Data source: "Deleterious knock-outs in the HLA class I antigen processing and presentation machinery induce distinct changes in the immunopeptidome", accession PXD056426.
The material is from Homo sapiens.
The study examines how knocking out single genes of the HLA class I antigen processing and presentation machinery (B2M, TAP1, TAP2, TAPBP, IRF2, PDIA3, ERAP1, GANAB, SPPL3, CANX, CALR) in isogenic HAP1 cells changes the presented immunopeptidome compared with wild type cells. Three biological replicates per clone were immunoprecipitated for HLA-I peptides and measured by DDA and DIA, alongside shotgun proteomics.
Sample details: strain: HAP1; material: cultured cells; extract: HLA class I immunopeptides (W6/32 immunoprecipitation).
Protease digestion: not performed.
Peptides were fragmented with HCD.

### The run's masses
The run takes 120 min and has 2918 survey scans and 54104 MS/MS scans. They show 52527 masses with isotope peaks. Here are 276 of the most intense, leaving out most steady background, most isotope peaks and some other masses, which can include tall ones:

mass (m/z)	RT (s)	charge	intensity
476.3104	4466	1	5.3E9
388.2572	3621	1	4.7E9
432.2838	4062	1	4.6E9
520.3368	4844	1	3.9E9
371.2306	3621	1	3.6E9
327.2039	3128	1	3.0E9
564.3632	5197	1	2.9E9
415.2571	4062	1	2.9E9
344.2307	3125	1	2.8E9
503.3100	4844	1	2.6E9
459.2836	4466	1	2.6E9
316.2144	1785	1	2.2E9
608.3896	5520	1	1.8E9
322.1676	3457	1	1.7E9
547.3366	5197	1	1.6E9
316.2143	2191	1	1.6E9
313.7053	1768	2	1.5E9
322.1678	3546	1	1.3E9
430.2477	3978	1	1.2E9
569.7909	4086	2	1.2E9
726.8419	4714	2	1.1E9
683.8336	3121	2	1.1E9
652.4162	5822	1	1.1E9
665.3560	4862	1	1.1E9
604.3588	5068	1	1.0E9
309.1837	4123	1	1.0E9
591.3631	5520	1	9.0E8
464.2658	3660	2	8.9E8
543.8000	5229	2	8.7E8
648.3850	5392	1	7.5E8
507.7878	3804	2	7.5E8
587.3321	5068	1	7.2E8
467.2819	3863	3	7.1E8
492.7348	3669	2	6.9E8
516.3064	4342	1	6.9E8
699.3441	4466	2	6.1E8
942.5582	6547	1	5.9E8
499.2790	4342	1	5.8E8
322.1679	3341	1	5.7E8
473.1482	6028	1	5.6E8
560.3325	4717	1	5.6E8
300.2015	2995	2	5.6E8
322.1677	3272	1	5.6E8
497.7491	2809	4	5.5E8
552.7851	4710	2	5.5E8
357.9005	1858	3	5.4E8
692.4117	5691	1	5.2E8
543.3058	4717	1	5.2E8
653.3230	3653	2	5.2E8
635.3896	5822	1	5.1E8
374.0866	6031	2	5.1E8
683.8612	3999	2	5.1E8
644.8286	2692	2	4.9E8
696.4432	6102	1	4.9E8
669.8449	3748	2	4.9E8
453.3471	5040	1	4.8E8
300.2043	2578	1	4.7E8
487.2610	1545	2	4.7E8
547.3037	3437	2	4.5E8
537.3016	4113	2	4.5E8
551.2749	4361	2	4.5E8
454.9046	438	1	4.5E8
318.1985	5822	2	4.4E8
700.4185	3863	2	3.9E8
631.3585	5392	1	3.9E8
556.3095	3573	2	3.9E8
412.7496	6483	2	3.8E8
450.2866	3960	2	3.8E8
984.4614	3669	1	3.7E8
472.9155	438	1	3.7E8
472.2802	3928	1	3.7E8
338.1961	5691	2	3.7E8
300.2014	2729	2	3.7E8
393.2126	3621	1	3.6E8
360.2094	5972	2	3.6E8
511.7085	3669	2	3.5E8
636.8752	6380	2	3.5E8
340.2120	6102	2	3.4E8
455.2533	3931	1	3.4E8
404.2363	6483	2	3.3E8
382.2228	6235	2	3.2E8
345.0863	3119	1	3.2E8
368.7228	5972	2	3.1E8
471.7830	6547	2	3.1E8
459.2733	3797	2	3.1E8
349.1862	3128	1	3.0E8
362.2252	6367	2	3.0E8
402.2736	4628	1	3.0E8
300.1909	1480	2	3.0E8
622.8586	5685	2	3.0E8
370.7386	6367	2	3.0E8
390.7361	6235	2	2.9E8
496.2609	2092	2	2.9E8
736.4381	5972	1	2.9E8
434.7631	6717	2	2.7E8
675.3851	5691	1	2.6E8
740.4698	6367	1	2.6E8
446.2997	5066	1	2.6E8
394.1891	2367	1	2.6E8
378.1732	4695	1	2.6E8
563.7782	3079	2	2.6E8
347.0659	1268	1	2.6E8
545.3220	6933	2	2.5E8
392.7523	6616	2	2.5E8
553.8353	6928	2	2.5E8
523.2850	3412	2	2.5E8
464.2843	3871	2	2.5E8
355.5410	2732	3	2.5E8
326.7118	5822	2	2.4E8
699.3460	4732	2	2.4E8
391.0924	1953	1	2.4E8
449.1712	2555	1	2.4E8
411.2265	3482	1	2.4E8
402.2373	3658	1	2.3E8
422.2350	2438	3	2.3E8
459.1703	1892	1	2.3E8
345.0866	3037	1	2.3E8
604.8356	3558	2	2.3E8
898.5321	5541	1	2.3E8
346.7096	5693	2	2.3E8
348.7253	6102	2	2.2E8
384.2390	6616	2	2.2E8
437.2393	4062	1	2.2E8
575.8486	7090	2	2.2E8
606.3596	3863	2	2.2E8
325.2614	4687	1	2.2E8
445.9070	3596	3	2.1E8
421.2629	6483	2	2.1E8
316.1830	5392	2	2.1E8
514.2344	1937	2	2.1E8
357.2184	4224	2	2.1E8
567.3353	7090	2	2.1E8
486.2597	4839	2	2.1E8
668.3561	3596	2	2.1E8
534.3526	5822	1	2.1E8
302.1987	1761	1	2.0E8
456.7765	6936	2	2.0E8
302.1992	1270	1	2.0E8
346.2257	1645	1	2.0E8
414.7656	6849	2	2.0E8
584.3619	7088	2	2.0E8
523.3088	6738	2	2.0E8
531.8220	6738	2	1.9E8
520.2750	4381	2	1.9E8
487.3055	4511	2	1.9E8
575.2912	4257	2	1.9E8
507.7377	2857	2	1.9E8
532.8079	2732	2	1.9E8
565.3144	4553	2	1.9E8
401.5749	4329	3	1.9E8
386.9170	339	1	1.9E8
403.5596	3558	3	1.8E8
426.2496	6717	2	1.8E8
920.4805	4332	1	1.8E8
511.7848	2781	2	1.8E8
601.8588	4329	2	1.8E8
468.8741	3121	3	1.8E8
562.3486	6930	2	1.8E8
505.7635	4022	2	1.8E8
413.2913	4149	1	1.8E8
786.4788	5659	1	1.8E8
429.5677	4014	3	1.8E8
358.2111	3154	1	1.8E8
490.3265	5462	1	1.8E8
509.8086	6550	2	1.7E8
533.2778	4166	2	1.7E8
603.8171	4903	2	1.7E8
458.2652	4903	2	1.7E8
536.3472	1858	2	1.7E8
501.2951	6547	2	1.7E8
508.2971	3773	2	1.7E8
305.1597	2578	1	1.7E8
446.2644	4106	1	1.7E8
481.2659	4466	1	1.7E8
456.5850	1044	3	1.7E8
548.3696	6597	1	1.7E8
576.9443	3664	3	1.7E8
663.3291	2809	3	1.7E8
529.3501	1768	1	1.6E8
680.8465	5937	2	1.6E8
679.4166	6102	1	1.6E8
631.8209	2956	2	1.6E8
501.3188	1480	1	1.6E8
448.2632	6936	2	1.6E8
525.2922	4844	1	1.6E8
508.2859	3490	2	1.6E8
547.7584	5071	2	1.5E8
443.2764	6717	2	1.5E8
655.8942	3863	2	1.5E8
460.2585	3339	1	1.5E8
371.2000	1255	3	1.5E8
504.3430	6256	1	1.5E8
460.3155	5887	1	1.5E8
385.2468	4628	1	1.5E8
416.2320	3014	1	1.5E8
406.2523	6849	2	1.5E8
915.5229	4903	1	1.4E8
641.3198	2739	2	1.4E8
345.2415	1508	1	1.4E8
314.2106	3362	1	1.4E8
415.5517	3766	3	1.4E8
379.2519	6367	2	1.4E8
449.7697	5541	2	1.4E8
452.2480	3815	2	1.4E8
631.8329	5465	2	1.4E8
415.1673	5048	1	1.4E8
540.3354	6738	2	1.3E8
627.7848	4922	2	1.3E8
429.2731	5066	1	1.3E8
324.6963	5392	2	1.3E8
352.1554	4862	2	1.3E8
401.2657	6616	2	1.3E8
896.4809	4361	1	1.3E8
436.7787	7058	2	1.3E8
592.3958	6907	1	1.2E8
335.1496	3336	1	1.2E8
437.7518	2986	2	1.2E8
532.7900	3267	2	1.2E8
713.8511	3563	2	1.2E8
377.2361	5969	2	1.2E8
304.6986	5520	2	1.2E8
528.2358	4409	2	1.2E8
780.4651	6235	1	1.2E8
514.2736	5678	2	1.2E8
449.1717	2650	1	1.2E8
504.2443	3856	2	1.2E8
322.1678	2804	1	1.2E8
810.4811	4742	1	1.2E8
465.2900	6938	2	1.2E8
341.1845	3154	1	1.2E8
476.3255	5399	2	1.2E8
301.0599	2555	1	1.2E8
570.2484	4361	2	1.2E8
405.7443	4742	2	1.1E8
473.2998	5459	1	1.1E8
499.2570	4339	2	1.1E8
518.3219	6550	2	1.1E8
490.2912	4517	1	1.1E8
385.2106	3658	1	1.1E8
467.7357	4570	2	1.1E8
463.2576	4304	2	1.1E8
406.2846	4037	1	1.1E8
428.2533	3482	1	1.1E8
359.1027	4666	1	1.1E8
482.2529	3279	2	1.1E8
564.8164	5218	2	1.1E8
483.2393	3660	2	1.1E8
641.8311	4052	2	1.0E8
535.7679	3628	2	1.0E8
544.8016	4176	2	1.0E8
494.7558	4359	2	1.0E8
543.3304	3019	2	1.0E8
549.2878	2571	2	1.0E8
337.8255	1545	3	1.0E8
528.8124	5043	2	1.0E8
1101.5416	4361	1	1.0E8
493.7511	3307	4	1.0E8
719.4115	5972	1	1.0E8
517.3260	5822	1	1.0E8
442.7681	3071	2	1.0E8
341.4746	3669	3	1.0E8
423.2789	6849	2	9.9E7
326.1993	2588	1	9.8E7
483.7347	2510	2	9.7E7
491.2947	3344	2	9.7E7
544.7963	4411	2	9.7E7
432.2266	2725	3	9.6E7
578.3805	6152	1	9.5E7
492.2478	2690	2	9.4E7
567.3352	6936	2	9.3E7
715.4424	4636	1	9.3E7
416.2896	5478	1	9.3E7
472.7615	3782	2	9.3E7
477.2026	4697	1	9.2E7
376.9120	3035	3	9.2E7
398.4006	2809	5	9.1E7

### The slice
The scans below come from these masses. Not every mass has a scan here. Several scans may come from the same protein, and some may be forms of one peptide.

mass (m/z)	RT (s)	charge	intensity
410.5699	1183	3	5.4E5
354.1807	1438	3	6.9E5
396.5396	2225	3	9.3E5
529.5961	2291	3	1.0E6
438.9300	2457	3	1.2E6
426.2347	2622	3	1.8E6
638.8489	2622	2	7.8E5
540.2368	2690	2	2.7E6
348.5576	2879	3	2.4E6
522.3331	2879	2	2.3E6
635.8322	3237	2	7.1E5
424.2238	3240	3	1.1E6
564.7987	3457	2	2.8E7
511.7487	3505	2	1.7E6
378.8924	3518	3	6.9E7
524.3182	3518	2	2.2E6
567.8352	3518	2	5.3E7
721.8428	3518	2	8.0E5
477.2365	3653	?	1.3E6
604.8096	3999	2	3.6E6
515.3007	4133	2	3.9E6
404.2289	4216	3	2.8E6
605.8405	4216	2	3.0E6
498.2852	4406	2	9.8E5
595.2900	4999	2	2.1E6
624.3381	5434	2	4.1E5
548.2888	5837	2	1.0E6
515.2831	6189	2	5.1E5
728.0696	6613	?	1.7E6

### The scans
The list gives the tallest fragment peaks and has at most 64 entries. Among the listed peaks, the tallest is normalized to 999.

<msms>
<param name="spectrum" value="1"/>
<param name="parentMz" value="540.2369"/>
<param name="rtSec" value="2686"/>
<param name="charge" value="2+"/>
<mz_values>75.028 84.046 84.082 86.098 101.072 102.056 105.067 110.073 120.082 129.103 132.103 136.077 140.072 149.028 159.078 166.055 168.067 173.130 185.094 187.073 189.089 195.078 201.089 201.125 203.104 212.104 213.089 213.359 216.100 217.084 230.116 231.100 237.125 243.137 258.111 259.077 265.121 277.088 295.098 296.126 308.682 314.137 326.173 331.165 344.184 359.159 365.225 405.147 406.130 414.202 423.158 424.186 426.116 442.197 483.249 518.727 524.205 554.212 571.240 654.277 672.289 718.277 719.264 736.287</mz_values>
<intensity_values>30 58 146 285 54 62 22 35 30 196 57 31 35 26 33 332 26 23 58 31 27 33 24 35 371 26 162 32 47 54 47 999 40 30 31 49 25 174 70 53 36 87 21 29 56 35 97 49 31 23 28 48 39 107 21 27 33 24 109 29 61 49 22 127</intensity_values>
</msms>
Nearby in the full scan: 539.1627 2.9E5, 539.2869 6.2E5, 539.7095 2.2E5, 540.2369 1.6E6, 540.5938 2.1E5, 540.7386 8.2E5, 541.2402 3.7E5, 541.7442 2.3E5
Best hit: TEIPDTQEM(ox)
Reliability: very strong
Protein: Cap-specific mRNA (nucleoside-2'-O-)-methyltransferase 1 (CMTR1, Q8N1G2)
Fragment matches: {"y1": 166.055, "y2": 295.098, "y3": 423.158, "y4": 524.205, "y6": 736.287, "b2": 231.100, "b3": 344.184, "y2-H2O": 277.088, "y3-CH4SO": 359.159, "y3-H2O": 405.147, "y3-NH3": 406.130, "y6-CH4SO": 672.289, "y6-H2O": 718.277, "y6-NH3": 719.264, "b2-H2O": 213.089, "b3-H2O": 326.173, "a2": 203.104, "int. DT-CO": 189.089, "int. TQ-H2O": 212.104, "int. DT": 217.084, "int. TQ": 230.116, "int. EI": 243.137, "int. QE": 258.111, "int. PDT-H2O": 296.126, "int. PDT": 314.137, "int. PDTQ": 442.197, "int. PDTQE": 571.240, "immonium E-H2O": 84.046, "immonium L/I": 86.098, "immonium Q": 101.072, "immonium E": 102.056}

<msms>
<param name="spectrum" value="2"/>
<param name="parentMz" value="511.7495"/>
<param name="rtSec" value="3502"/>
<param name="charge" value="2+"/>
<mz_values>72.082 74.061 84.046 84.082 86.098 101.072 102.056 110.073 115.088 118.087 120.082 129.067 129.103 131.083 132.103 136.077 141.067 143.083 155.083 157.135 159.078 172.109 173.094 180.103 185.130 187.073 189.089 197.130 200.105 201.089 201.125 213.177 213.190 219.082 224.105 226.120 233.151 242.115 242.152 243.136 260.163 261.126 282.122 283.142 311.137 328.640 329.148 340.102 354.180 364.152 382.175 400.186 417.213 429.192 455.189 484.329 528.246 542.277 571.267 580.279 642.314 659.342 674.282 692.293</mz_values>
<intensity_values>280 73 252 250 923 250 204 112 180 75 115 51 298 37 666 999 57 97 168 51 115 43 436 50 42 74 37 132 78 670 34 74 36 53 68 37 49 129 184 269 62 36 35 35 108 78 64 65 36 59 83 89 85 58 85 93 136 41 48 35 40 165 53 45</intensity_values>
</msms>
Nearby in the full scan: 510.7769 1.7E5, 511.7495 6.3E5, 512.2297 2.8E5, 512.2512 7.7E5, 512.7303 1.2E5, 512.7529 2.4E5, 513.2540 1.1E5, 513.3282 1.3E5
Best hit: AEYPGSSAQL
Reliability: very strong
Protein: HEAT repeat-containing protein 1 (HEATR1, Q9H583)
Fragment matches: {"y1": 132.103, "y2": 260.163, "y7": 659.342, "b2": 201.089, "b3": 364.152, "b7": 692.293, "y2-H2O": 242.152, "y2-NH3": 243.136, "y7-NH3": 642.314, "b7-H2O": 674.282, "a2": 173.094, "int. SA-CO": 131.083, "int. SA-H2O": 141.067, "int. PG": 155.083, "int. SA": 159.078, "int. AQ-CO": 172.109, "int. AQ": 200.105, "int. PGS-H2O": 224.105, "int. PGS": 242.115, "int. YP": 261.126, "int. PGSS": 329.148, "int. PGSSA": 400.186, "int. PGSSAQ": 528.246, "immonium E-H2O": 84.046, "immonium L/I": 86.098, "immonium Q": 101.072, "immonium E": 102.056, "immonium Y": 136.077}

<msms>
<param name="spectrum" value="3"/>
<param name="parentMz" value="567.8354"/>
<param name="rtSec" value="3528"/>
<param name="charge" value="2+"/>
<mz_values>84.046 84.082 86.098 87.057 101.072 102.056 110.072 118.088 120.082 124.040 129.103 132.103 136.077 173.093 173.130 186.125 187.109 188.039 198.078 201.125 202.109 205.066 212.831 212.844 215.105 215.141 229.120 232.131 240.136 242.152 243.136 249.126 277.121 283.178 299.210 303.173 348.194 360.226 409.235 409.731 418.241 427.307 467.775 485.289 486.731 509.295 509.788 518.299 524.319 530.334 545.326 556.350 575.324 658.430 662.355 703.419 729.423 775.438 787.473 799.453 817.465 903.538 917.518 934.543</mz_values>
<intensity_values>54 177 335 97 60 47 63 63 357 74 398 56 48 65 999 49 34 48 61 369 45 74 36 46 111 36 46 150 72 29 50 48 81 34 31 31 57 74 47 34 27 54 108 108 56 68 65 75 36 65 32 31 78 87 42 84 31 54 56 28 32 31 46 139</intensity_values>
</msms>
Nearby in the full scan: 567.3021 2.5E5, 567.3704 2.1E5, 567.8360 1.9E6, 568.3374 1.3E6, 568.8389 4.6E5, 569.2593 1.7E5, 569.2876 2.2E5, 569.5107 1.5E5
Best hit: SLFEKGLKNV
Reliability: very strong
Protein: F-box/LRR-repeat protein 5 (FBXL5, Q9UKA1)
Fragment matches: {"y1": 118.088, "y2": 232.131, "y3": 360.226, "y5": 530.334, "y6": 658.430, "y7": 787.473, "y8": 934.543, "y8++": 467.775, "y9++": 524.319, "b2": 201.125, "b3": 348.194, "b5++": 303.173, "b6": 662.355, "b7": 775.438, "b8": 903.538, "b9++": 509.295, "y2-NH3": 215.105, "y8-NH3": 917.518, "a2": 173.130, "int. KG": 186.125, "int. FE-CO": 249.126, "int. FE": 277.121, "int. KGL": 299.210, "int. KGLK": 427.307, "int. LFEK": 518.299, "immonium E-H2O": 84.046, "immonium K-NH3": 84.082, "immonium L/I": 86.098, "immonium N": 87.057, "immonium E": 102.056, "immonium F": 120.082, "b9++ iso1": 509.788}

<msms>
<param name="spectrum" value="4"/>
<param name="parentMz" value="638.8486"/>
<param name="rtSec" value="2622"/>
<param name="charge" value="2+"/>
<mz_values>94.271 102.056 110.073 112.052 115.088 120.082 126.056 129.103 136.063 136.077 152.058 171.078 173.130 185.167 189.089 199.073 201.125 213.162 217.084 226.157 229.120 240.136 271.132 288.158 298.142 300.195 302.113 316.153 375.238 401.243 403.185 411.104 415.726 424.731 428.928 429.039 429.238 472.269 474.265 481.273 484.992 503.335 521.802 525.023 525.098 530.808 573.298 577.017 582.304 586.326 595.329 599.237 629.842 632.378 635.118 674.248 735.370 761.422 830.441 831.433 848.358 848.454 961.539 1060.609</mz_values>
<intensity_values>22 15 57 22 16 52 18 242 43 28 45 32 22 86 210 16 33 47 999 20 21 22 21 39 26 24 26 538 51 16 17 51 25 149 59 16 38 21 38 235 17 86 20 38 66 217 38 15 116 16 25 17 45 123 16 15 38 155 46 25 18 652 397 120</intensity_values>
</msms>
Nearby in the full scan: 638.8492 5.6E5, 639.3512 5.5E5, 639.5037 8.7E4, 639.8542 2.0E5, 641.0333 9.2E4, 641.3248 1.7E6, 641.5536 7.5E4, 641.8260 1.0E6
Best hit: SEVLSEEKSRL
Reliability: very strong
Protein: Prolyl 3-hydroxylase OGFOD1 (OGFOD1, Q8N543)
Fragment matches: {"y3": 375.238, "y4": 503.335, "y5": 632.378, "y6": 761.422, "y7": 848.454, "y7++": 424.731, "y8": 961.539, "y8++": 481.273, "y9": 1060.609, "y9++": 530.808, "y10++": 595.329, "b2": 217.084, "b3": 316.153, "b4": 429.238, "b10++": 573.298, "y7-H2O": 830.441, "y7-NH3": 831.433, "y7-H2O++": 415.726, "y8-H2O++": 472.269, "y9-H2O++": 521.802, "y10-H2O++": 586.326, "b2-H2O": 199.073, "b3-H2O": 298.142, "a2": 189.089, "a3": 288.158, "a4": 401.243, "prec-H2O++": 629.842, "int. LS-CO": 173.130, "int. VL-CO": 185.167, "int. LS": 201.125, "int. VL": 213.162, "int. EV": 229.120, "int. VLS": 300.195, "immonium E": 102.056}

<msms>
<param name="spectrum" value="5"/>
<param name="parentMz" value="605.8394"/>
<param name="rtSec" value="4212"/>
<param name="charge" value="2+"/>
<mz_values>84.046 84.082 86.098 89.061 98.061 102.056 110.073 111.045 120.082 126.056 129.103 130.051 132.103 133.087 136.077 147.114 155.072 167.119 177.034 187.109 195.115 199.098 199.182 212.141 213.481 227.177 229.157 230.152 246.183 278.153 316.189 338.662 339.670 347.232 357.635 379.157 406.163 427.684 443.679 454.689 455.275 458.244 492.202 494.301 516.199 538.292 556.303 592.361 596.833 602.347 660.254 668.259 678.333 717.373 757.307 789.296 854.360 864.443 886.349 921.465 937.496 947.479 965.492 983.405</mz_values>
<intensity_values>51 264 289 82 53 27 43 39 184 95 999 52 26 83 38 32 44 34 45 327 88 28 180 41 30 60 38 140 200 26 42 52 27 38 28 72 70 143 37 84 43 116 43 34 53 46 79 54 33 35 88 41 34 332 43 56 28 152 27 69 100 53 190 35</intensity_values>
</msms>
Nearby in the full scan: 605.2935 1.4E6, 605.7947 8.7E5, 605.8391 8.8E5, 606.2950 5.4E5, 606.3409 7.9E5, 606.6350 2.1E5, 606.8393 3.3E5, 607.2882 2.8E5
Best hit: RQVAFDFTKV
Reliability: very strong
Protein: Phosphatidylinositol-binding clathrin assembly protein (PICALM, Q13492)
Fragment matches: {"y2": 246.183, "y3": 347.232, "y4": 494.301, "b4": 455.275, "b5": 602.347, "b6": 717.373, "b7": 864.443, "b8": 965.492, "y2-NH3": 229.157, "b8-H2O": 947.479, "b9-H2O++": 538.292, "a8": 937.496, "prec-H2O++": 596.833, "immonium Q-NH3": 84.046, "immonium K-NH3": 84.082, "immonium F": 120.082}

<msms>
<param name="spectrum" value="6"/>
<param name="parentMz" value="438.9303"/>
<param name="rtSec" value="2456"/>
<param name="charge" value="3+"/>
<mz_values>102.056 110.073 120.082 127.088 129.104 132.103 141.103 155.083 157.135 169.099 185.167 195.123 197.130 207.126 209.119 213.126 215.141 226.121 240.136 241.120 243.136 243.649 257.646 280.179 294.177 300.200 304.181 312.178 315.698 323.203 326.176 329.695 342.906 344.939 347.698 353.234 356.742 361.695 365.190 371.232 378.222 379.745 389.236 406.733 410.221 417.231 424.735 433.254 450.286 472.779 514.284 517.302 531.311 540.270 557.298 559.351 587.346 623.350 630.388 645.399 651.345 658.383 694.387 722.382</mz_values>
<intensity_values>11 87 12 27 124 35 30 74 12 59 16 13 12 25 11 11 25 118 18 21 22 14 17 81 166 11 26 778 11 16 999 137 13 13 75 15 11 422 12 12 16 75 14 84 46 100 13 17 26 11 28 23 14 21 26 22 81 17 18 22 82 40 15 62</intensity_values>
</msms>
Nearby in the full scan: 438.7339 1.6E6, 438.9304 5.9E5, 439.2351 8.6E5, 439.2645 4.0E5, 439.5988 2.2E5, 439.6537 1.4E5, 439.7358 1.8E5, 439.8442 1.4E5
Best hit: KEIADLKKQEL
Reliability: strong
Protein: HEAT repeat-containing protein 1 (HEATR1, Q9H583)
Fragment matches: {"y1": 132.103, "y4": 517.302, "y5": 645.399, "y5++": 323.203, "y6++": 379.745, "y8++": 472.779, "b3": 371.232, "b5": 557.298, "y2-H2O": 243.136, "b2-H2O": 240.136, "b2-NH3": 241.120, "b4-NH3++": 213.126, "b5-NH3": 540.270, "prec-NH3+++": 433.254, "immonium E": 102.056}

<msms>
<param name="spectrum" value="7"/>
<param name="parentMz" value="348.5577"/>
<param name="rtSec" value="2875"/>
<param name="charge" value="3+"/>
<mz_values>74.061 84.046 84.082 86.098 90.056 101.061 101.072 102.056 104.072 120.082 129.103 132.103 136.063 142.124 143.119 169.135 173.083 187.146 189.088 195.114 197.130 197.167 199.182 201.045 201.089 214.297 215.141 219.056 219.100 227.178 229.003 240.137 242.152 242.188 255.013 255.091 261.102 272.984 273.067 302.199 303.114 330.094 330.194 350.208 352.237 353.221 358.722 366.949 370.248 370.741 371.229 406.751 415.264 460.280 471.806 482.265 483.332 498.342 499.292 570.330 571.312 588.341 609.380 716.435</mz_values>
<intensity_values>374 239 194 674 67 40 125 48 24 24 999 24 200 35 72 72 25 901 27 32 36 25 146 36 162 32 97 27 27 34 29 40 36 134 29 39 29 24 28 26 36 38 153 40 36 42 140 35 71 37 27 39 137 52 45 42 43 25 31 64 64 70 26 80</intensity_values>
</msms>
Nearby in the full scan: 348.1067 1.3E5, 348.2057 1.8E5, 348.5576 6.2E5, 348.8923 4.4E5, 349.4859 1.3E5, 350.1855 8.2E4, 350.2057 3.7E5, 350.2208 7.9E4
Best hit: TLLKQLKEA
Reliability: strong
Protein: Asparagine synthetase [glutamine-hydrolyzing] (ASNS, P08243)
Fragment matches: {"y1": 90.056, "y2": 219.100, "y4": 460.280, "y5": 588.341, "y6": 716.435, "y6++": 358.722, "y7++": 415.264, "y8++": 471.806, "b2": 215.141, "y2-H2O": 201.089, "y5-H2O": 570.330, "y5-NH3": 571.312, "y6-NH3++": 350.208, "y7-NH3++": 406.751, "b2-H2O": 197.130, "a1": 74.061, "a2": 187.146, "int. LL-CO": 199.182, "int. LL": 227.178, "int. QL": 242.152, "int. LK": 242.188, "int. LKE-H2O": 353.221, "int. LKQ": 370.248, "int. LKE": 371.229, "int. LLKQ": 483.332, "int. KQLK": 498.342, "int. QLKE": 499.292, "immonium E-H2O": 84.046, "immonium K-NH3": 84.082, "immonium L/I": 86.098, "immonium Q": 101.072, "immonium E": 102.056}

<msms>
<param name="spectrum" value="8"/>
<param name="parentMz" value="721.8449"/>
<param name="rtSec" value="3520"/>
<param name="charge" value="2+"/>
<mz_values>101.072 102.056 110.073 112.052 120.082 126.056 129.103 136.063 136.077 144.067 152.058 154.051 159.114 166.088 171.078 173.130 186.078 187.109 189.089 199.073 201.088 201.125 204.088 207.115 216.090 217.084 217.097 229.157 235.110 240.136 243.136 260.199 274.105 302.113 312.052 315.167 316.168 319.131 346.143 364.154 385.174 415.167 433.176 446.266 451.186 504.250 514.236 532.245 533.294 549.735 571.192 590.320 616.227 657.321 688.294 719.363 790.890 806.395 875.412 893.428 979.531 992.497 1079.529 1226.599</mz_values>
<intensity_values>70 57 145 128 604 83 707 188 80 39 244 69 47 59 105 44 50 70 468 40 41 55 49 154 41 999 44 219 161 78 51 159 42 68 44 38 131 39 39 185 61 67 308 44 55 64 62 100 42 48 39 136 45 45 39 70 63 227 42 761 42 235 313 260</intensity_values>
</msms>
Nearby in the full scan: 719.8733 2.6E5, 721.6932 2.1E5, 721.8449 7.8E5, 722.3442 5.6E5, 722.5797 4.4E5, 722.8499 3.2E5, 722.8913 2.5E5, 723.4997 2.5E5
Best hit: SEFSVSSEGSGEKL
Reliability: very strong
Protein: U3 small nucleolar RNA-associated protein 14 homolog C (UTP14C, Q5TAP6)
Fragment matches: {"y2": 260.199, "y4": 446.266, "y5": 533.294, "y6": 590.320, "y7": 719.363, "y8": 806.395, "y9": 893.428, "y10": 992.497, "y11": 1079.529, "y12": 1226.599, "b2": 217.084, "b3": 364.154, "b4": 451.186, "y9-H2O": 875.412, "b2-H2O": 199.073, "b3-H2O": 346.143, "b4-H2O": 433.176, "b5-H2O": 532.245, "a2": 189.089, "int. SV-CO": 159.114, "int. SV": 187.109, "int. FS-CO": 207.115, "int. FS-H2O": 217.097, "int. FS": 235.110, "int. SEG": 274.105, "int. GEK": 315.167, "immonium E": 102.056, "immonium F": 120.082}

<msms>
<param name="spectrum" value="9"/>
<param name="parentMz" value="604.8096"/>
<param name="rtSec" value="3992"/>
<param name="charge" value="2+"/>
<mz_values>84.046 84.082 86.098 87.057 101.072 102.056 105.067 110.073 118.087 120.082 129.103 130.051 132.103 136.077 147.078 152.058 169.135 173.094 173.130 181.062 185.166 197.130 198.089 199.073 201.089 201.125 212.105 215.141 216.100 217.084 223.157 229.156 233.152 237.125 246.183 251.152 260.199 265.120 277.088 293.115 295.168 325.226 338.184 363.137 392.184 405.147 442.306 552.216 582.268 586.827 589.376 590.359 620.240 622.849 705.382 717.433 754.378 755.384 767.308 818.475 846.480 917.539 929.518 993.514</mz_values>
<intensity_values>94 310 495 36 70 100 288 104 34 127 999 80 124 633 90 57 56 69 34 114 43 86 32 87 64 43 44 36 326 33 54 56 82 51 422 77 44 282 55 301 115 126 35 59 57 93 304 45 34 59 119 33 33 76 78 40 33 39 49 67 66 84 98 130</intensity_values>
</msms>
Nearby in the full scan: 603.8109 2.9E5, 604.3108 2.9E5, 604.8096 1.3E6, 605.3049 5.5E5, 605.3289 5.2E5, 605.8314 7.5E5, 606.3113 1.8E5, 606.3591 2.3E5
Best hit: SQM(ox)EQFPVKV
Reliability: very strong
Protein: E3 ubiquitin-protein ligase TRIP12 (TRIP12, Q14669)
Fragment matches: {"y1": 118.087, "y2": 246.183, "y4": 442.306, "y5": 589.376, "y6": 717.433, "y7": 846.480, "y8": 993.514, "b2": 216.100, "b3": 363.137, "b5": 620.240, "b6": 767.308, "y2-NH3": 229.156, "y8-CH4SO": 929.518, "b2-H2O": 198.089, "b2-NH3": 199.073, "int. PVK": 325.226, "int. QM(ox)E": 405.147, "int. M(ox)EQF": 552.216, "immonium E-H2O": 84.046, "immonium K-NH3": 84.082, "immonium Q": 101.072, "immonium E": 102.056, "immonium F": 120.082}

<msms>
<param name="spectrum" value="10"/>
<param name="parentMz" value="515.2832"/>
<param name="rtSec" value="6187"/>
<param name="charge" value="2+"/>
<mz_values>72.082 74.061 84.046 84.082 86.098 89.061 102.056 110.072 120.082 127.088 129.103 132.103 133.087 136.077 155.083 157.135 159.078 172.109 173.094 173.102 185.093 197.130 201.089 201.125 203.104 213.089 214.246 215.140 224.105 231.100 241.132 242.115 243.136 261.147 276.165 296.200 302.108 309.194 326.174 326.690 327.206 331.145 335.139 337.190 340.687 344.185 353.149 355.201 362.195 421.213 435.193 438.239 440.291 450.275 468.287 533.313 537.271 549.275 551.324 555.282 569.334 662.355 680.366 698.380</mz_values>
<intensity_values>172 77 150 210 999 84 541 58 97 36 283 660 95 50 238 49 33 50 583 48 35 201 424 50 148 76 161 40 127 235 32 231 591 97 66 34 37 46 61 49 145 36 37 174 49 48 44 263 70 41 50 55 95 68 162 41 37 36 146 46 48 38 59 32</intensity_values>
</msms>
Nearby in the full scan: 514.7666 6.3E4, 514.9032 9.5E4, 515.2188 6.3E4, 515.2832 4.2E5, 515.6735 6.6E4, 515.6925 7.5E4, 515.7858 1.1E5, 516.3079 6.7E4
Best hit: no peptide assigned

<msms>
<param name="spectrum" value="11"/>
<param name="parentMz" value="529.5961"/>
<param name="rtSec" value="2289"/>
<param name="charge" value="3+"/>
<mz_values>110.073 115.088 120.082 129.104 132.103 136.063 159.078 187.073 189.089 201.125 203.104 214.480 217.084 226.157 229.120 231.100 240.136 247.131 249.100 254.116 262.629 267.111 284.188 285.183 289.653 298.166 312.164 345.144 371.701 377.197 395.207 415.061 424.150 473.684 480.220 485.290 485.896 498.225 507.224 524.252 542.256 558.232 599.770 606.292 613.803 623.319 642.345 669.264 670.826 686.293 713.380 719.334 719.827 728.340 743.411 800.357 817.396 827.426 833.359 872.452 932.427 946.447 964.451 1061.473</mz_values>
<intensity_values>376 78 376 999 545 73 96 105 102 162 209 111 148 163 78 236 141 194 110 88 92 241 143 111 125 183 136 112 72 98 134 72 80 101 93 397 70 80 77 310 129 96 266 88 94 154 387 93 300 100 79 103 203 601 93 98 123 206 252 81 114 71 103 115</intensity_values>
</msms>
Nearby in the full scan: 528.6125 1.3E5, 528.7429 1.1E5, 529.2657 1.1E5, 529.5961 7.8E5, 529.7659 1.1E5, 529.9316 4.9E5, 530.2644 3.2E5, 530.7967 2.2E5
Best hit: KEHEVFQRDGNDL
Reliability: very strong
Protein: DnaJ homolog subfamily A member 2 (DNAJA2, O60884)
Fragment matches: {"y1": 132.103, "y2": 247.131, "y8": 964.451, "b3": 395.207, "b4": 524.252, "b4++": 262.629, "b5": 623.319, "b5++": 312.164, "b10++": 613.803, "b11++": 670.826, "b12++": 728.340, "y2-H2O": 229.120, "y7-NH3": 800.357, "y8-H2O": 946.447, "b2-H2O": 240.136, "b3-H2O": 377.197, "b4-NH3": 507.224, "b4-NH3++": 254.116, "b5-NH3": 606.292, "b12-H2O++": 719.334, "b12-NH3++": 719.827, "int. EH-H2O": 249.100, "int. EH": 267.111, "immonium H": 110.073, "immonium F": 120.082}

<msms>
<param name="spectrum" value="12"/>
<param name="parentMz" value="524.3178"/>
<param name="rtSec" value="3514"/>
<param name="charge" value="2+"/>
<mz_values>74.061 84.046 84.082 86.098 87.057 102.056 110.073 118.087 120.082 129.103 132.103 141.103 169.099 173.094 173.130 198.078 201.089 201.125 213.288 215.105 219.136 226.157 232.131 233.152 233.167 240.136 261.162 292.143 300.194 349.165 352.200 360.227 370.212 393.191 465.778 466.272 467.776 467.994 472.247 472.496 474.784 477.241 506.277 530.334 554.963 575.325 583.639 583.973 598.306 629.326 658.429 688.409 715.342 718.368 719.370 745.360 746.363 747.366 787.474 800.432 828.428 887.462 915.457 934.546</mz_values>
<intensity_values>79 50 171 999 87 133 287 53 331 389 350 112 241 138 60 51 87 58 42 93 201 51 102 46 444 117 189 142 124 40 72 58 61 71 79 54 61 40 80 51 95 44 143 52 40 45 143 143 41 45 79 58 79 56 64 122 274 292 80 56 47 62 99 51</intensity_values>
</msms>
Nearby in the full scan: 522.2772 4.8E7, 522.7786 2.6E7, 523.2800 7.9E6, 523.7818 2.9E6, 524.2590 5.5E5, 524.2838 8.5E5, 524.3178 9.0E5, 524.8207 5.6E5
Relative to scan 3, the neutral mass is about 87.04 Da lighter. Recurring here: that scan's y1, y2, y3, y5, y6, y7, y8 and y8++. Shifted by that mass, divided by the ion's charge: scan 3's b3 to 261.162 (b2 here), b6 to 575.325 (b5 here), b7 to 688.409 (b6 here), b9++ to 465.778 (b8++ here).
Best hit: LFEKGLKNV
Reliability: very strong
Protein: F-box/LRR-repeat protein 5 (FBXL5, Q9UKA1)
Fragment matches: {"y1": 118.087, "y2": 232.131, "y3": 360.227, "y5": 530.334, "y6": 658.429, "y7": 787.474, "y8": 934.546, "y8++": 467.776, "b2": 261.162, "b5": 575.325, "b6": 688.409, "b8++": 465.778, "y2-NH3": 215.105, "a2": 233.167, "immonium E-H2O": 84.046, "immonium K-NH3": 84.082, "immonium L/I": 86.098, "immonium N": 87.057, "immonium E": 102.056, "immonium F": 120.082, "b8++ iso1": 466.272}

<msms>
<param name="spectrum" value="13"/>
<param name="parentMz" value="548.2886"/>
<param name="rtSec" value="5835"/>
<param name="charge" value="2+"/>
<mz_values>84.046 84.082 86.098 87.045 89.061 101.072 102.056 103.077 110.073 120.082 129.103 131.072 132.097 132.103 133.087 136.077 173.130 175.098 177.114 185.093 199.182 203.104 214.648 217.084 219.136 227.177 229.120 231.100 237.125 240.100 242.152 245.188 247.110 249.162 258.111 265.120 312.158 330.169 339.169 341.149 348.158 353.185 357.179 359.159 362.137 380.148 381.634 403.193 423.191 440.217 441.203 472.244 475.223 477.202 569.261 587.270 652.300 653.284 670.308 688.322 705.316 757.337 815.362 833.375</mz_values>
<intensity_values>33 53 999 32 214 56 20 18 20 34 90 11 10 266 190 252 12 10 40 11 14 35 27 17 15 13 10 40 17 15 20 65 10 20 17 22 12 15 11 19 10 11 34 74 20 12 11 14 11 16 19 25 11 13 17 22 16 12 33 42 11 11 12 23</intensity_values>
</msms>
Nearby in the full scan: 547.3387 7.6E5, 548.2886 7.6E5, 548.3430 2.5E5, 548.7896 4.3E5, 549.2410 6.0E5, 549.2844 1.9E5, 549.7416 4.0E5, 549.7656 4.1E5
Best hit: TEQLDTYIL
Reliability: very strong
Protein: Kelch-like protein 22 (KLHL22, Q53GT1)
Fragment matches: {"y1": 132.103, "y2": 245.188, "b2": 231.100, "b3": 359.159, "b4": 472.244, "b5": 587.270, "b6": 688.322, "y2-H2O": 227.177, "b3-H2O": 341.149, "b5-H2O": 569.261, "b6-H2O": 670.308, "b7-H2O": 833.375, "a2": 203.104, "int. DT": 217.084, "int. LD": 229.120, "int. TY-CO": 237.125, "int. EQ-H2O": 240.100, "int. QL": 242.152, "int. TY-H2O": 247.110, "int. EQ": 258.111, "int. TY": 265.120, "int. LDT-H2O": 312.158, "int. LDT": 330.169, "int. QLD": 357.179, "int. DTY-H2O": 362.137, "int. DTY": 380.148, "immonium E-H2O": 84.046, "immonium L/I": 86.098, "immonium Q": 101.072, "immonium E": 102.056, "immonium Y": 136.077}

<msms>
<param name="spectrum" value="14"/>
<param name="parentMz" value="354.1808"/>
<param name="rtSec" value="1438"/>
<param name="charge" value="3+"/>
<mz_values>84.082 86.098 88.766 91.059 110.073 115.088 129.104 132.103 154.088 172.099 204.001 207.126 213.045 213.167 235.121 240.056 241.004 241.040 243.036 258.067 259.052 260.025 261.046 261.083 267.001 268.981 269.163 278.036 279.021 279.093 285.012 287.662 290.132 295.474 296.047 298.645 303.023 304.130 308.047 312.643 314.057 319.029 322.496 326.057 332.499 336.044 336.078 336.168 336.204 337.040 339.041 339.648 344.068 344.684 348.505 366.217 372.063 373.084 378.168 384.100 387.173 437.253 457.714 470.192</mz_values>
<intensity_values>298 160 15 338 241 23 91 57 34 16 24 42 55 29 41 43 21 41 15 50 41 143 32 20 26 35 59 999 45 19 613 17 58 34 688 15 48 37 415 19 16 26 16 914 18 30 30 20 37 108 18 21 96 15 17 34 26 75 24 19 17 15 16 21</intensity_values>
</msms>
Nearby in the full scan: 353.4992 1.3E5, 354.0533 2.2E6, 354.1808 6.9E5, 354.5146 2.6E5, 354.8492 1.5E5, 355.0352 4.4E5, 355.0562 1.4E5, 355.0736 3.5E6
Best hit: KEDNHAPHL
Reliability: strong
Protein: Myotubularin-related protein 13 (SBF2, Q86WG5)
Fragment matches: {"y1": 132.103, "y2": 269.163, "y3": 366.217, "y4": 437.253, "y5++": 287.662, "y6++": 344.684, "b5++": 312.643, "y6-NH3++": 336.168, "y8-H2O++": 457.714, "b4-NH3": 470.192, "b5-NH3++": 304.130, "b6-NH3++": 339.648, "prec-NH3+++": 348.505, "immonium K-NH3": 84.082, "immonium L/I": 86.098, "immonium H": 110.073}

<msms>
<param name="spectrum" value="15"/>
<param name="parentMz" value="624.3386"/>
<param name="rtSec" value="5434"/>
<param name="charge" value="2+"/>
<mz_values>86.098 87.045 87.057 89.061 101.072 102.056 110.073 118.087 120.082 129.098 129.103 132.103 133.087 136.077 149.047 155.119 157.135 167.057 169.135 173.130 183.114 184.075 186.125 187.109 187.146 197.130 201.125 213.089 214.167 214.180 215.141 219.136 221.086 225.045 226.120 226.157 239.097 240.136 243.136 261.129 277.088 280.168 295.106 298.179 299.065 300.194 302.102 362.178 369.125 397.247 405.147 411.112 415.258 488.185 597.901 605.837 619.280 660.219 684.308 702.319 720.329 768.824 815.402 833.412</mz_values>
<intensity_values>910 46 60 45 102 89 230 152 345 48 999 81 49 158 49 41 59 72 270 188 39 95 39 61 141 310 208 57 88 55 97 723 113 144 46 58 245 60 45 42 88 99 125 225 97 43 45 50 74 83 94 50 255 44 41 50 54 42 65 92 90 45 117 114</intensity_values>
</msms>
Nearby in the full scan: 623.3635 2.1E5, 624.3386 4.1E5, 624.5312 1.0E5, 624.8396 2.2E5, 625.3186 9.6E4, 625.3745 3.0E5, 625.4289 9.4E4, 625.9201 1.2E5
Best hit: TLM(ox)EQTLPVTV
Reliability: very strong
Protein: 116 kDa U5 small nuclear ribonucleoprotein component (EFTUD2, Q15029)
Fragment matches: {"y1": 118.087, "y2": 219.136, "y4": 415.258, "b2": 215.141, "b3": 362.178, "b5": 619.280, "b6": 720.329, "b7": 833.412, "y2-H2O": 201.125, "y3-H2O": 300.194, "y4-H2O": 397.247, "b2-H2O": 197.130, "b3-CH4SO": 298.179, "b6-H2O": 702.319, "b7-H2O": 815.402, "a2": 187.146, "int. M(ox)EQ": 405.147, "immonium L/I": 86.098, "immonium Q": 101.072, "immonium E": 102.056}

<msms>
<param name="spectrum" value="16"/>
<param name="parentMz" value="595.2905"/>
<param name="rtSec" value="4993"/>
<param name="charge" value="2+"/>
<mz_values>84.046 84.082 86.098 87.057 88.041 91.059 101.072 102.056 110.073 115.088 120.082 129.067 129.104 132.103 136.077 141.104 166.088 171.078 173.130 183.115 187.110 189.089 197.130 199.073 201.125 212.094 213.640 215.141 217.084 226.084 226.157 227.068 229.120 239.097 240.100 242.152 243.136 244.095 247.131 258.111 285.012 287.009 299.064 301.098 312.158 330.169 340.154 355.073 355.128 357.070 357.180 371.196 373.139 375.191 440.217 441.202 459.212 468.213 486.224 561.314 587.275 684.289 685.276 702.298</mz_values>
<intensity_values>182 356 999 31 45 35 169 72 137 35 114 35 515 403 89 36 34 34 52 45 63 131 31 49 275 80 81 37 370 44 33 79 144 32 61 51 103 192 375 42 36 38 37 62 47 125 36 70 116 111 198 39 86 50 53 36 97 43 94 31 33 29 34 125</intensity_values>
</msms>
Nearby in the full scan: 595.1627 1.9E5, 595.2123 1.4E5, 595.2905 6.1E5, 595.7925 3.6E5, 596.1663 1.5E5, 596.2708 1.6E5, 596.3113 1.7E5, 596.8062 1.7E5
Best hit: SEIEQDIQDL
Reliability: very strong
Protein: Ubiquitin carboxyl-terminal hydrolase 28 (USP28, Q96RU2)
Fragment matches: {"y1": 132.103, "y2": 247.131, "y3": 375.191, "b2": 217.084, "b3": 330.169, "b4": 459.212, "b5": 587.275, "b6": 702.298, "y2-H2O": 229.120, "y3-H2O": 357.180, "b2-H2O": 199.073, "b3-H2O": 312.158, "b4-H2O": 441.202, "b6-H2O": 684.289, "b6-NH3": 685.276, "a2": 189.089, "int. EI-CO": 215.141, "int. EQ-H2O": 240.100, "int. IQ": 242.152, "int. EI": 243.136, "int. QD": 244.095, "int. EQ": 258.111, "int. EQD-H2O": 355.128, "int. IEQ": 371.196, "int. EQD": 373.139, "int. IEQD": 486.224, "immonium E-H2O": 84.046, "immonium L/I": 86.098, "immonium D": 88.041, "immonium Q": 101.072, "immonium E": 102.056}

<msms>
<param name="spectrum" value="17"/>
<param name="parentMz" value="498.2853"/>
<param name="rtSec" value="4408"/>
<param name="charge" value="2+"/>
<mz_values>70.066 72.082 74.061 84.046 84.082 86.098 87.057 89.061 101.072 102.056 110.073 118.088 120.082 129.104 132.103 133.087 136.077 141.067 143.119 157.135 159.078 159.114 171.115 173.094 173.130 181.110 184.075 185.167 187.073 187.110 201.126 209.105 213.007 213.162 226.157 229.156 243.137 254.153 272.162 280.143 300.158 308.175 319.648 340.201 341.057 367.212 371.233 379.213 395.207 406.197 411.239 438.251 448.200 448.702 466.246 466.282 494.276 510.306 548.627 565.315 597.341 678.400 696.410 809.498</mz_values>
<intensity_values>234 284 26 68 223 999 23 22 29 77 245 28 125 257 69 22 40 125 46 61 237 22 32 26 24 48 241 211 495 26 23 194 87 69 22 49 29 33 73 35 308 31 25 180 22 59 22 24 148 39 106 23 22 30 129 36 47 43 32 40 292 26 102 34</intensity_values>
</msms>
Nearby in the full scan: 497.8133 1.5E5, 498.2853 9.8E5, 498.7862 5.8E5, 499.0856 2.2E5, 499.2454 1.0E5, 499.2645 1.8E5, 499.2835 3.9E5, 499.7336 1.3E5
Best hit: GELVSVAHAL
Reliability: very strong
Protein: Protein PBDC1 (PBDC1, Q9BVG4)
Fragment matches: {"y1": 132.103, "y3": 340.201, "y4": 411.239, "y5": 510.306, "y6": 597.341, "y7": 696.410, "y8": 809.498, "b2": 187.073, "b3": 300.158, "y7-H2O": 678.400, "a2": 159.078, "a3": 272.162, "int. VA-CO": 143.119, "int. VS-CO": 159.114, "int. VA": 171.115, "int. AH-CO": 181.110, "int. LV-CO": 185.167, "int. VS": 187.110, "int. AH": 209.105, "int. LV": 213.162, "int. EL": 243.137, "int. AHA": 280.143, "int. VAH": 308.175, "int. VAHA": 379.213, "int. SVAH": 395.207, "immonium V": 72.082, "immonium E-H2O": 84.046, "immonium L/I": 86.098, "immonium E": 102.056, "immonium H": 110.073}

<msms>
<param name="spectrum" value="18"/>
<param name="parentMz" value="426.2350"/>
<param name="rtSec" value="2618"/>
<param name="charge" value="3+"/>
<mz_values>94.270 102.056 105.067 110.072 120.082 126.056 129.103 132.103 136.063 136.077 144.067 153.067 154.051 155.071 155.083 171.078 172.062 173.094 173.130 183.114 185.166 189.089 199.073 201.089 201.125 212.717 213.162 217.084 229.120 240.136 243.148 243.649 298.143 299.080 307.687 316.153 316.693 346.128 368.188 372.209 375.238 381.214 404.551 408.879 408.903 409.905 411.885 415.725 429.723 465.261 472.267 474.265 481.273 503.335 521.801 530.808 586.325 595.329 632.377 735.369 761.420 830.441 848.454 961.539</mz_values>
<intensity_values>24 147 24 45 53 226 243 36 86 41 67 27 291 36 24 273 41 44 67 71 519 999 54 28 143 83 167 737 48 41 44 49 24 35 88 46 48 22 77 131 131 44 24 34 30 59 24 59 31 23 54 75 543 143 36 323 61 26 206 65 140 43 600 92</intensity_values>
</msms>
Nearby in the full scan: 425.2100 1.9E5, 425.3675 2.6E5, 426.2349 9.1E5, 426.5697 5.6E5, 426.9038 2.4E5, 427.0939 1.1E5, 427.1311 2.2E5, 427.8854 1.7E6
Same neutral mass as scan 4, at another charge and at about the same time. Shared peaks include that scan's y4, y5, y6, y7, y8, y8++, y9++ and y10++.
Best hit: SEVLSEEKSRL
Reliability: very strong
Protein: Prolyl 3-hydroxylase OGFOD1 (OGFOD1, Q8N543)
Fragment matches: {"y1": 132.103, "y3": 375.238, "y4": 503.335, "y5": 632.377, "y5++": 316.693, "y6": 761.420, "y6++": 381.214, "y7": 848.454, "y8": 961.539, "y8++": 481.273, "y9++": 530.808, "y10++": 595.329, "b2": 217.084, "b3": 316.153, "y5-H2O++": 307.687, "y6-H2O++": 372.209, "y7-H2O": 830.441, "y7-H2O++": 415.725, "y8-H2O++": 472.267, "y9-H2O++": 521.801, "y10-H2O++": 586.325, "b2-H2O": 199.073, "b3-H2O": 298.143, "a2": 189.089, "int. LS-CO": 173.130, "int. LS-H2O": 183.114, "int. VL-CO": 185.166, "int. LS": 201.125, "int. VL": 213.162, "int. EV": 229.120, "int. SEE": 346.128, "immonium E": 102.056}

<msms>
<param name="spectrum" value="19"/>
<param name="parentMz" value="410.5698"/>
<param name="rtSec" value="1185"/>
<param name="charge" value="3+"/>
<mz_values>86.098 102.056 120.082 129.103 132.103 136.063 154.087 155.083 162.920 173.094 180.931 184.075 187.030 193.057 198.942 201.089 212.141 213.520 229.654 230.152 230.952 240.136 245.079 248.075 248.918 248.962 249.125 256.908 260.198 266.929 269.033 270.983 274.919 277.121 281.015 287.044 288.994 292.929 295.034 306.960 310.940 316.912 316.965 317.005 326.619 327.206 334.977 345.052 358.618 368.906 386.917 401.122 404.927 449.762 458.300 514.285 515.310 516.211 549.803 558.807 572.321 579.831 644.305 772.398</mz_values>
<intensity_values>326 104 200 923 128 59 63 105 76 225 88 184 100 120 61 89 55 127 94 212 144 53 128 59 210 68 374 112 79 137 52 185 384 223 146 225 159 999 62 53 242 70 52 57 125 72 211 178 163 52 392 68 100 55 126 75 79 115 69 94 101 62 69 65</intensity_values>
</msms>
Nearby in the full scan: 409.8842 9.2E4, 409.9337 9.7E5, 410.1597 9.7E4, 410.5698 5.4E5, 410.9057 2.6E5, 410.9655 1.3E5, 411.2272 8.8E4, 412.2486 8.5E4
Best hit: AEERSAKPTKL
Reliability: strong
Protein: E3 ubiquitin-protein ligase TRIP12 (TRIP12, Q14669)
Fragment matches: {"y1": 132.103, "y2": 260.198, "y4": 458.300, "y4++": 229.654, "y9++": 515.310, "y10++": 579.831, "b2": 201.089, "b6": 644.305, "b7": 772.398, "b10++": 549.803, "a2": 173.094, "immonium L/I": 86.098, "immonium E": 102.056}

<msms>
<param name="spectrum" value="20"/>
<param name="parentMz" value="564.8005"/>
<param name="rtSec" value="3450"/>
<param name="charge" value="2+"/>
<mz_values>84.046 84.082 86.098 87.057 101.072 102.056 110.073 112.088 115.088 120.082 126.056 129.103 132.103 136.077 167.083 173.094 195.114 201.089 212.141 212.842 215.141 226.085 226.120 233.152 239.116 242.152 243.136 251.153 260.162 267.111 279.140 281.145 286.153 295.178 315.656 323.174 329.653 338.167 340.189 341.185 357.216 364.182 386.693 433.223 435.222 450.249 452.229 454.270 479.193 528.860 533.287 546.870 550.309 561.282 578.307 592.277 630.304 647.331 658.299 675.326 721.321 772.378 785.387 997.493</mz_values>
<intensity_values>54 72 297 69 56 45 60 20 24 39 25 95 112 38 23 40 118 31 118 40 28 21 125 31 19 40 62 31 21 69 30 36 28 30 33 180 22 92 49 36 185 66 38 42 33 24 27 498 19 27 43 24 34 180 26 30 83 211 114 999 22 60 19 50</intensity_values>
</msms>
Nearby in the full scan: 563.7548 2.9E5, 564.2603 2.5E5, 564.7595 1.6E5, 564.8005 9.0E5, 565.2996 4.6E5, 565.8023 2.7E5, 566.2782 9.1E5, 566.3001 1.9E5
Best hit: REFQNPPQL
Reliability: very strong
Protein: Autophagy-related protein 13 (ATG13, O75143)
Fragment matches: {"y1": 132.103, "y2": 260.162, "y3": 357.216, "y4": 454.270, "b2": 286.153, "b3": 433.223, "b4": 561.282, "b4++": 281.145, "b5": 675.326, "b5++": 338.167, "b6": 772.378, "b6++": 386.693, "b7++": 435.222, "b8": 997.493, "y2-H2O": 242.152, "y2-NH3": 243.136, "y3-NH3": 340.189, "b5-NH3": 658.299, "b5-NH3++": 329.653, "a4": 533.287, "a5": 647.331, "int. PP": 195.114, "int. PQ": 226.120, "int. PPQ": 323.174, "immonium E-H2O": 84.046, "immonium L/I": 86.098, "immonium N": 87.057, "immonium Q": 101.072, "immonium E": 102.056, "immonium R-NH3": 112.088, "immonium F": 120.082}

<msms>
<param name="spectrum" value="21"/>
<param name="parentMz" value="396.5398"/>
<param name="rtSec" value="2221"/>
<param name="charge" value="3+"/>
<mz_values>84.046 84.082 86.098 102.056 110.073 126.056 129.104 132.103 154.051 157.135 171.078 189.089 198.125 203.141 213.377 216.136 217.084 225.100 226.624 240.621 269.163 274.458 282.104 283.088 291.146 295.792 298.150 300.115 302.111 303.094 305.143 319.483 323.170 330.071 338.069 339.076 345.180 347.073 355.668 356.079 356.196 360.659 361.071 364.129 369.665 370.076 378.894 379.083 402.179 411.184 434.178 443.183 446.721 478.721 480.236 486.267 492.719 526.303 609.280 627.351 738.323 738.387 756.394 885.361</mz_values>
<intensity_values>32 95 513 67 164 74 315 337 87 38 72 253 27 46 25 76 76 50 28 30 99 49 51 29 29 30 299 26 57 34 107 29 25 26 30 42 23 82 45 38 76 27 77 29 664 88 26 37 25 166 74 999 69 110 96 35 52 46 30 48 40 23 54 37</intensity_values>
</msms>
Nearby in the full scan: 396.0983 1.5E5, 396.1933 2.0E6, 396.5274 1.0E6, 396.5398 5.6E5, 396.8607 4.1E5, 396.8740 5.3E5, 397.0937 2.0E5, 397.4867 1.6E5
Best hit: SESKETGLSHL
Reliability: very strong
Protein: Coatomer subunit gamma-1 (COPG1, Q9Y678)
Fragment matches: {"y1": 132.103, "y2": 269.163, "y3": 356.196, "y5": 526.303, "y6": 627.351, "y7": 756.394, "y9++": 486.267, "b2": 217.084, "y7-H2O": 738.387, "a2": 189.089, "int. ESK": 345.180, "immonium E-H2O": 84.046, "immonium K-NH3": 84.082, "immonium L/I": 86.098, "immonium E": 102.056, "immonium H": 110.073}
Apparently also in the isolation window: REGHEEM(ox)VAL [z=3] - y2 203.141, b4 480.236, b5 609.280, b6 738.323, b7 885.361

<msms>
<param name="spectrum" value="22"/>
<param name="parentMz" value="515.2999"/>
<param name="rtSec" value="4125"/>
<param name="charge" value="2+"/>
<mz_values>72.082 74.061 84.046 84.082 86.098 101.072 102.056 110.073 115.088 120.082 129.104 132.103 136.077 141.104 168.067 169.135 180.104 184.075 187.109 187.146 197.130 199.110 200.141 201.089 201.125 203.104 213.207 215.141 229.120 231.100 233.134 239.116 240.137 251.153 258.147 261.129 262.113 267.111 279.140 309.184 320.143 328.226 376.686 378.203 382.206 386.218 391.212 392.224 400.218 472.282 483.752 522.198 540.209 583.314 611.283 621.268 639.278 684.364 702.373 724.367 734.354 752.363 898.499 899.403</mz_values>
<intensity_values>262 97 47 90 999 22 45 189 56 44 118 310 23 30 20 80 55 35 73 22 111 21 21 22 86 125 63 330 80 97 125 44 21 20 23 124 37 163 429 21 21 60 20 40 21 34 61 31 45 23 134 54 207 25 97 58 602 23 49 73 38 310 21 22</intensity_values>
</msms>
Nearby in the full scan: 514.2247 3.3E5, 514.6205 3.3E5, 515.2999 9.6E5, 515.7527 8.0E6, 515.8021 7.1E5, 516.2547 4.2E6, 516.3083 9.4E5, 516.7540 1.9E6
Best hit: TEEKLTPVL
Reliability: very strong
Protein: Dynactin subunit 2 (DCTN2, Q13561)
Fragment matches: {"y1": 132.103, "y3": 328.226, "b2": 231.100, "b6": 702.373, "b7++": 400.218, "b8": 898.499, "b5-H2O": 583.314, "b6-H2O": 684.364, "b7-H2O++": 391.212, "a1": 74.061, "a2": 203.104, "int. EKLT": 472.282, "immonium V": 72.082, "immonium E-H2O": 84.046, "immonium K-NH3": 84.082, "immonium L/I": 86.098, "immonium E": 102.056}
Apparently also in the isolation window: HEGTDVIM(ox)L [z=2] - b2 267.111, y2 279.140, y3 392.224, b5 540.209, b6 639.278, b7 752.363, b8 899.403

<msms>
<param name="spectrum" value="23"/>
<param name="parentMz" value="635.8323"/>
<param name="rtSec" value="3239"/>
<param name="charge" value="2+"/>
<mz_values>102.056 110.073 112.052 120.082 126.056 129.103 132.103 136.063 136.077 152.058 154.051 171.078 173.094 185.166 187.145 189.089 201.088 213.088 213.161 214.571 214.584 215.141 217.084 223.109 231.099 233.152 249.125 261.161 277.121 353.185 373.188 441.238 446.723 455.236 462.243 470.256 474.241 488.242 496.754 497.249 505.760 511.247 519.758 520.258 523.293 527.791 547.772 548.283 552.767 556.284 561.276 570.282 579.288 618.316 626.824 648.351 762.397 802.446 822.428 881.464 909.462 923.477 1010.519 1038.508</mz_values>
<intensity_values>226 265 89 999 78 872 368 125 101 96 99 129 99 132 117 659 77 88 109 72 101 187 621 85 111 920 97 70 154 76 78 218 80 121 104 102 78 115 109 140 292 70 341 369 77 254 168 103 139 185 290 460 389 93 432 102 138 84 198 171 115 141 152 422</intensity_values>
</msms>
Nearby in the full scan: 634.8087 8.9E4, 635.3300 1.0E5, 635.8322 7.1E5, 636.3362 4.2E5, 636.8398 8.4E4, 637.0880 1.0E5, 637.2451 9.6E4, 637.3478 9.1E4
Best hit: SEFRKNFETL
Reliability: very strong
Protein: Protein PBDC1 (PBDC1, Q9BVG4)
Fragment matches: {"y1": 132.103, "y2": 233.152, "y8++": 527.791, "b2": 217.084, "b4": 520.258, "b5": 648.351, "b6": 762.397, "b7": 909.462, "b7++": 455.236, "b8": 1038.508, "b8++": 519.758, "b9++": 570.282, "y2-H2O": 215.141, "b6-NH3++": 373.188, "b7-NH3++": 446.723, "b8-NH3++": 511.247, "b9-H2O++": 561.276, "a2": 189.089, "a7": 881.464, "a8": 1010.519, "prec-H2O++": 626.824, "int. ET-H2O": 213.088, "int. ET": 231.099, "int. EF-CO": 249.125, "int. EF": 277.121, "immonium E": 102.056, "immonium F": 120.082}

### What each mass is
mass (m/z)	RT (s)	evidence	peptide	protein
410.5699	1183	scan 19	AEERSAKPTKL	TRIP12
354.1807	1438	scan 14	KEDNHAPHL	SBF2
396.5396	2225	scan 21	SESKETGLSHL	COPG1
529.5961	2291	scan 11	KEHEVFQRDGNDL	DNAJA2
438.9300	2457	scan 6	KEIADLKKQEL	HEATR1
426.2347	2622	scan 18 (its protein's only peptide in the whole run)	SEVLSEEKSRL	OGFOD1 (rests on one peptide)
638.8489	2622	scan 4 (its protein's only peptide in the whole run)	SEVLSEEKSRL	OGFOD1 (rests on one peptide)
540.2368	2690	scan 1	TEIPDTQEM(ox)	CMTR1
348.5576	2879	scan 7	TLLKQLKEA	ASNS
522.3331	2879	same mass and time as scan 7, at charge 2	TLLKQLKEA	ASNS
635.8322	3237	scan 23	SEFRKNFETL	PBDC1
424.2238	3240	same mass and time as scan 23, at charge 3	SEFRKNFETL	PBDC1
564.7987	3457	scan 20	REFQNPPQL	ATG13
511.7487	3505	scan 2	AEYPGSSAQL	HEATR1
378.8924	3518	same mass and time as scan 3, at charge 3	SLFEKGLKNV	FBXL5
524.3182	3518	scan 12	LFEKGLKNV	FBXL5
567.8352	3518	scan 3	SLFEKGLKNV	FBXL5
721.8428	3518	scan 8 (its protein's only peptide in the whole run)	SEFSVSSEGSGEKL	UTP14C (rests on one peptide)
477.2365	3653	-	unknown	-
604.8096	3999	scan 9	SQM(ox)EQFPVKV	TRIP12
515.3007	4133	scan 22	TEEKLTPVL	DCTN2
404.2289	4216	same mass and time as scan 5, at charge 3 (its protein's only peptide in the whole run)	RQVAFDFTKV	PICALM (rests on one peptide)
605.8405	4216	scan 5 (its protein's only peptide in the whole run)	RQVAFDFTKV	PICALM (rests on one peptide)
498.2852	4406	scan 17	GELVSVAHAL	PBDC1
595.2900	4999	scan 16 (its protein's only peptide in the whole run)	SEIEQDIQDL	USP28 (rests on one peptide)
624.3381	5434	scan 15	TLM(ox)EQTLPVTV	EFTUD2
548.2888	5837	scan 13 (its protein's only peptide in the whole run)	TEQLDTYIL	KLHL22 (rests on one peptide)
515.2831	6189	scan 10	unknown	-
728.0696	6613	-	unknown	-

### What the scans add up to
- Scans 2 and 6: 2 peptides of HEAT repeat-containing protein 1 (HEATR1, Q9H583). These scans cover residues 204-213 and 449-459 of its 2144 residues.
- Scans 3 and 12: 2 peptides of F-box/LRR-repeat protein 5 (FBXL5, Q9UKA1). These scans cover residues 90-99 of its 691 residues.
- Scans 9 and 19: 2 peptides of E3 ubiquitin-protein ligase TRIP12 (TRIP12, Q14669). These scans cover residues 168-178 and 1227-1236 of its 1992 residues.
- Scans 17 and 23: 2 peptides of Protein PBDC1 (PBDC1, Q9BVG4). These scans cover residues 13-22 and 73-82 of its 233 residues.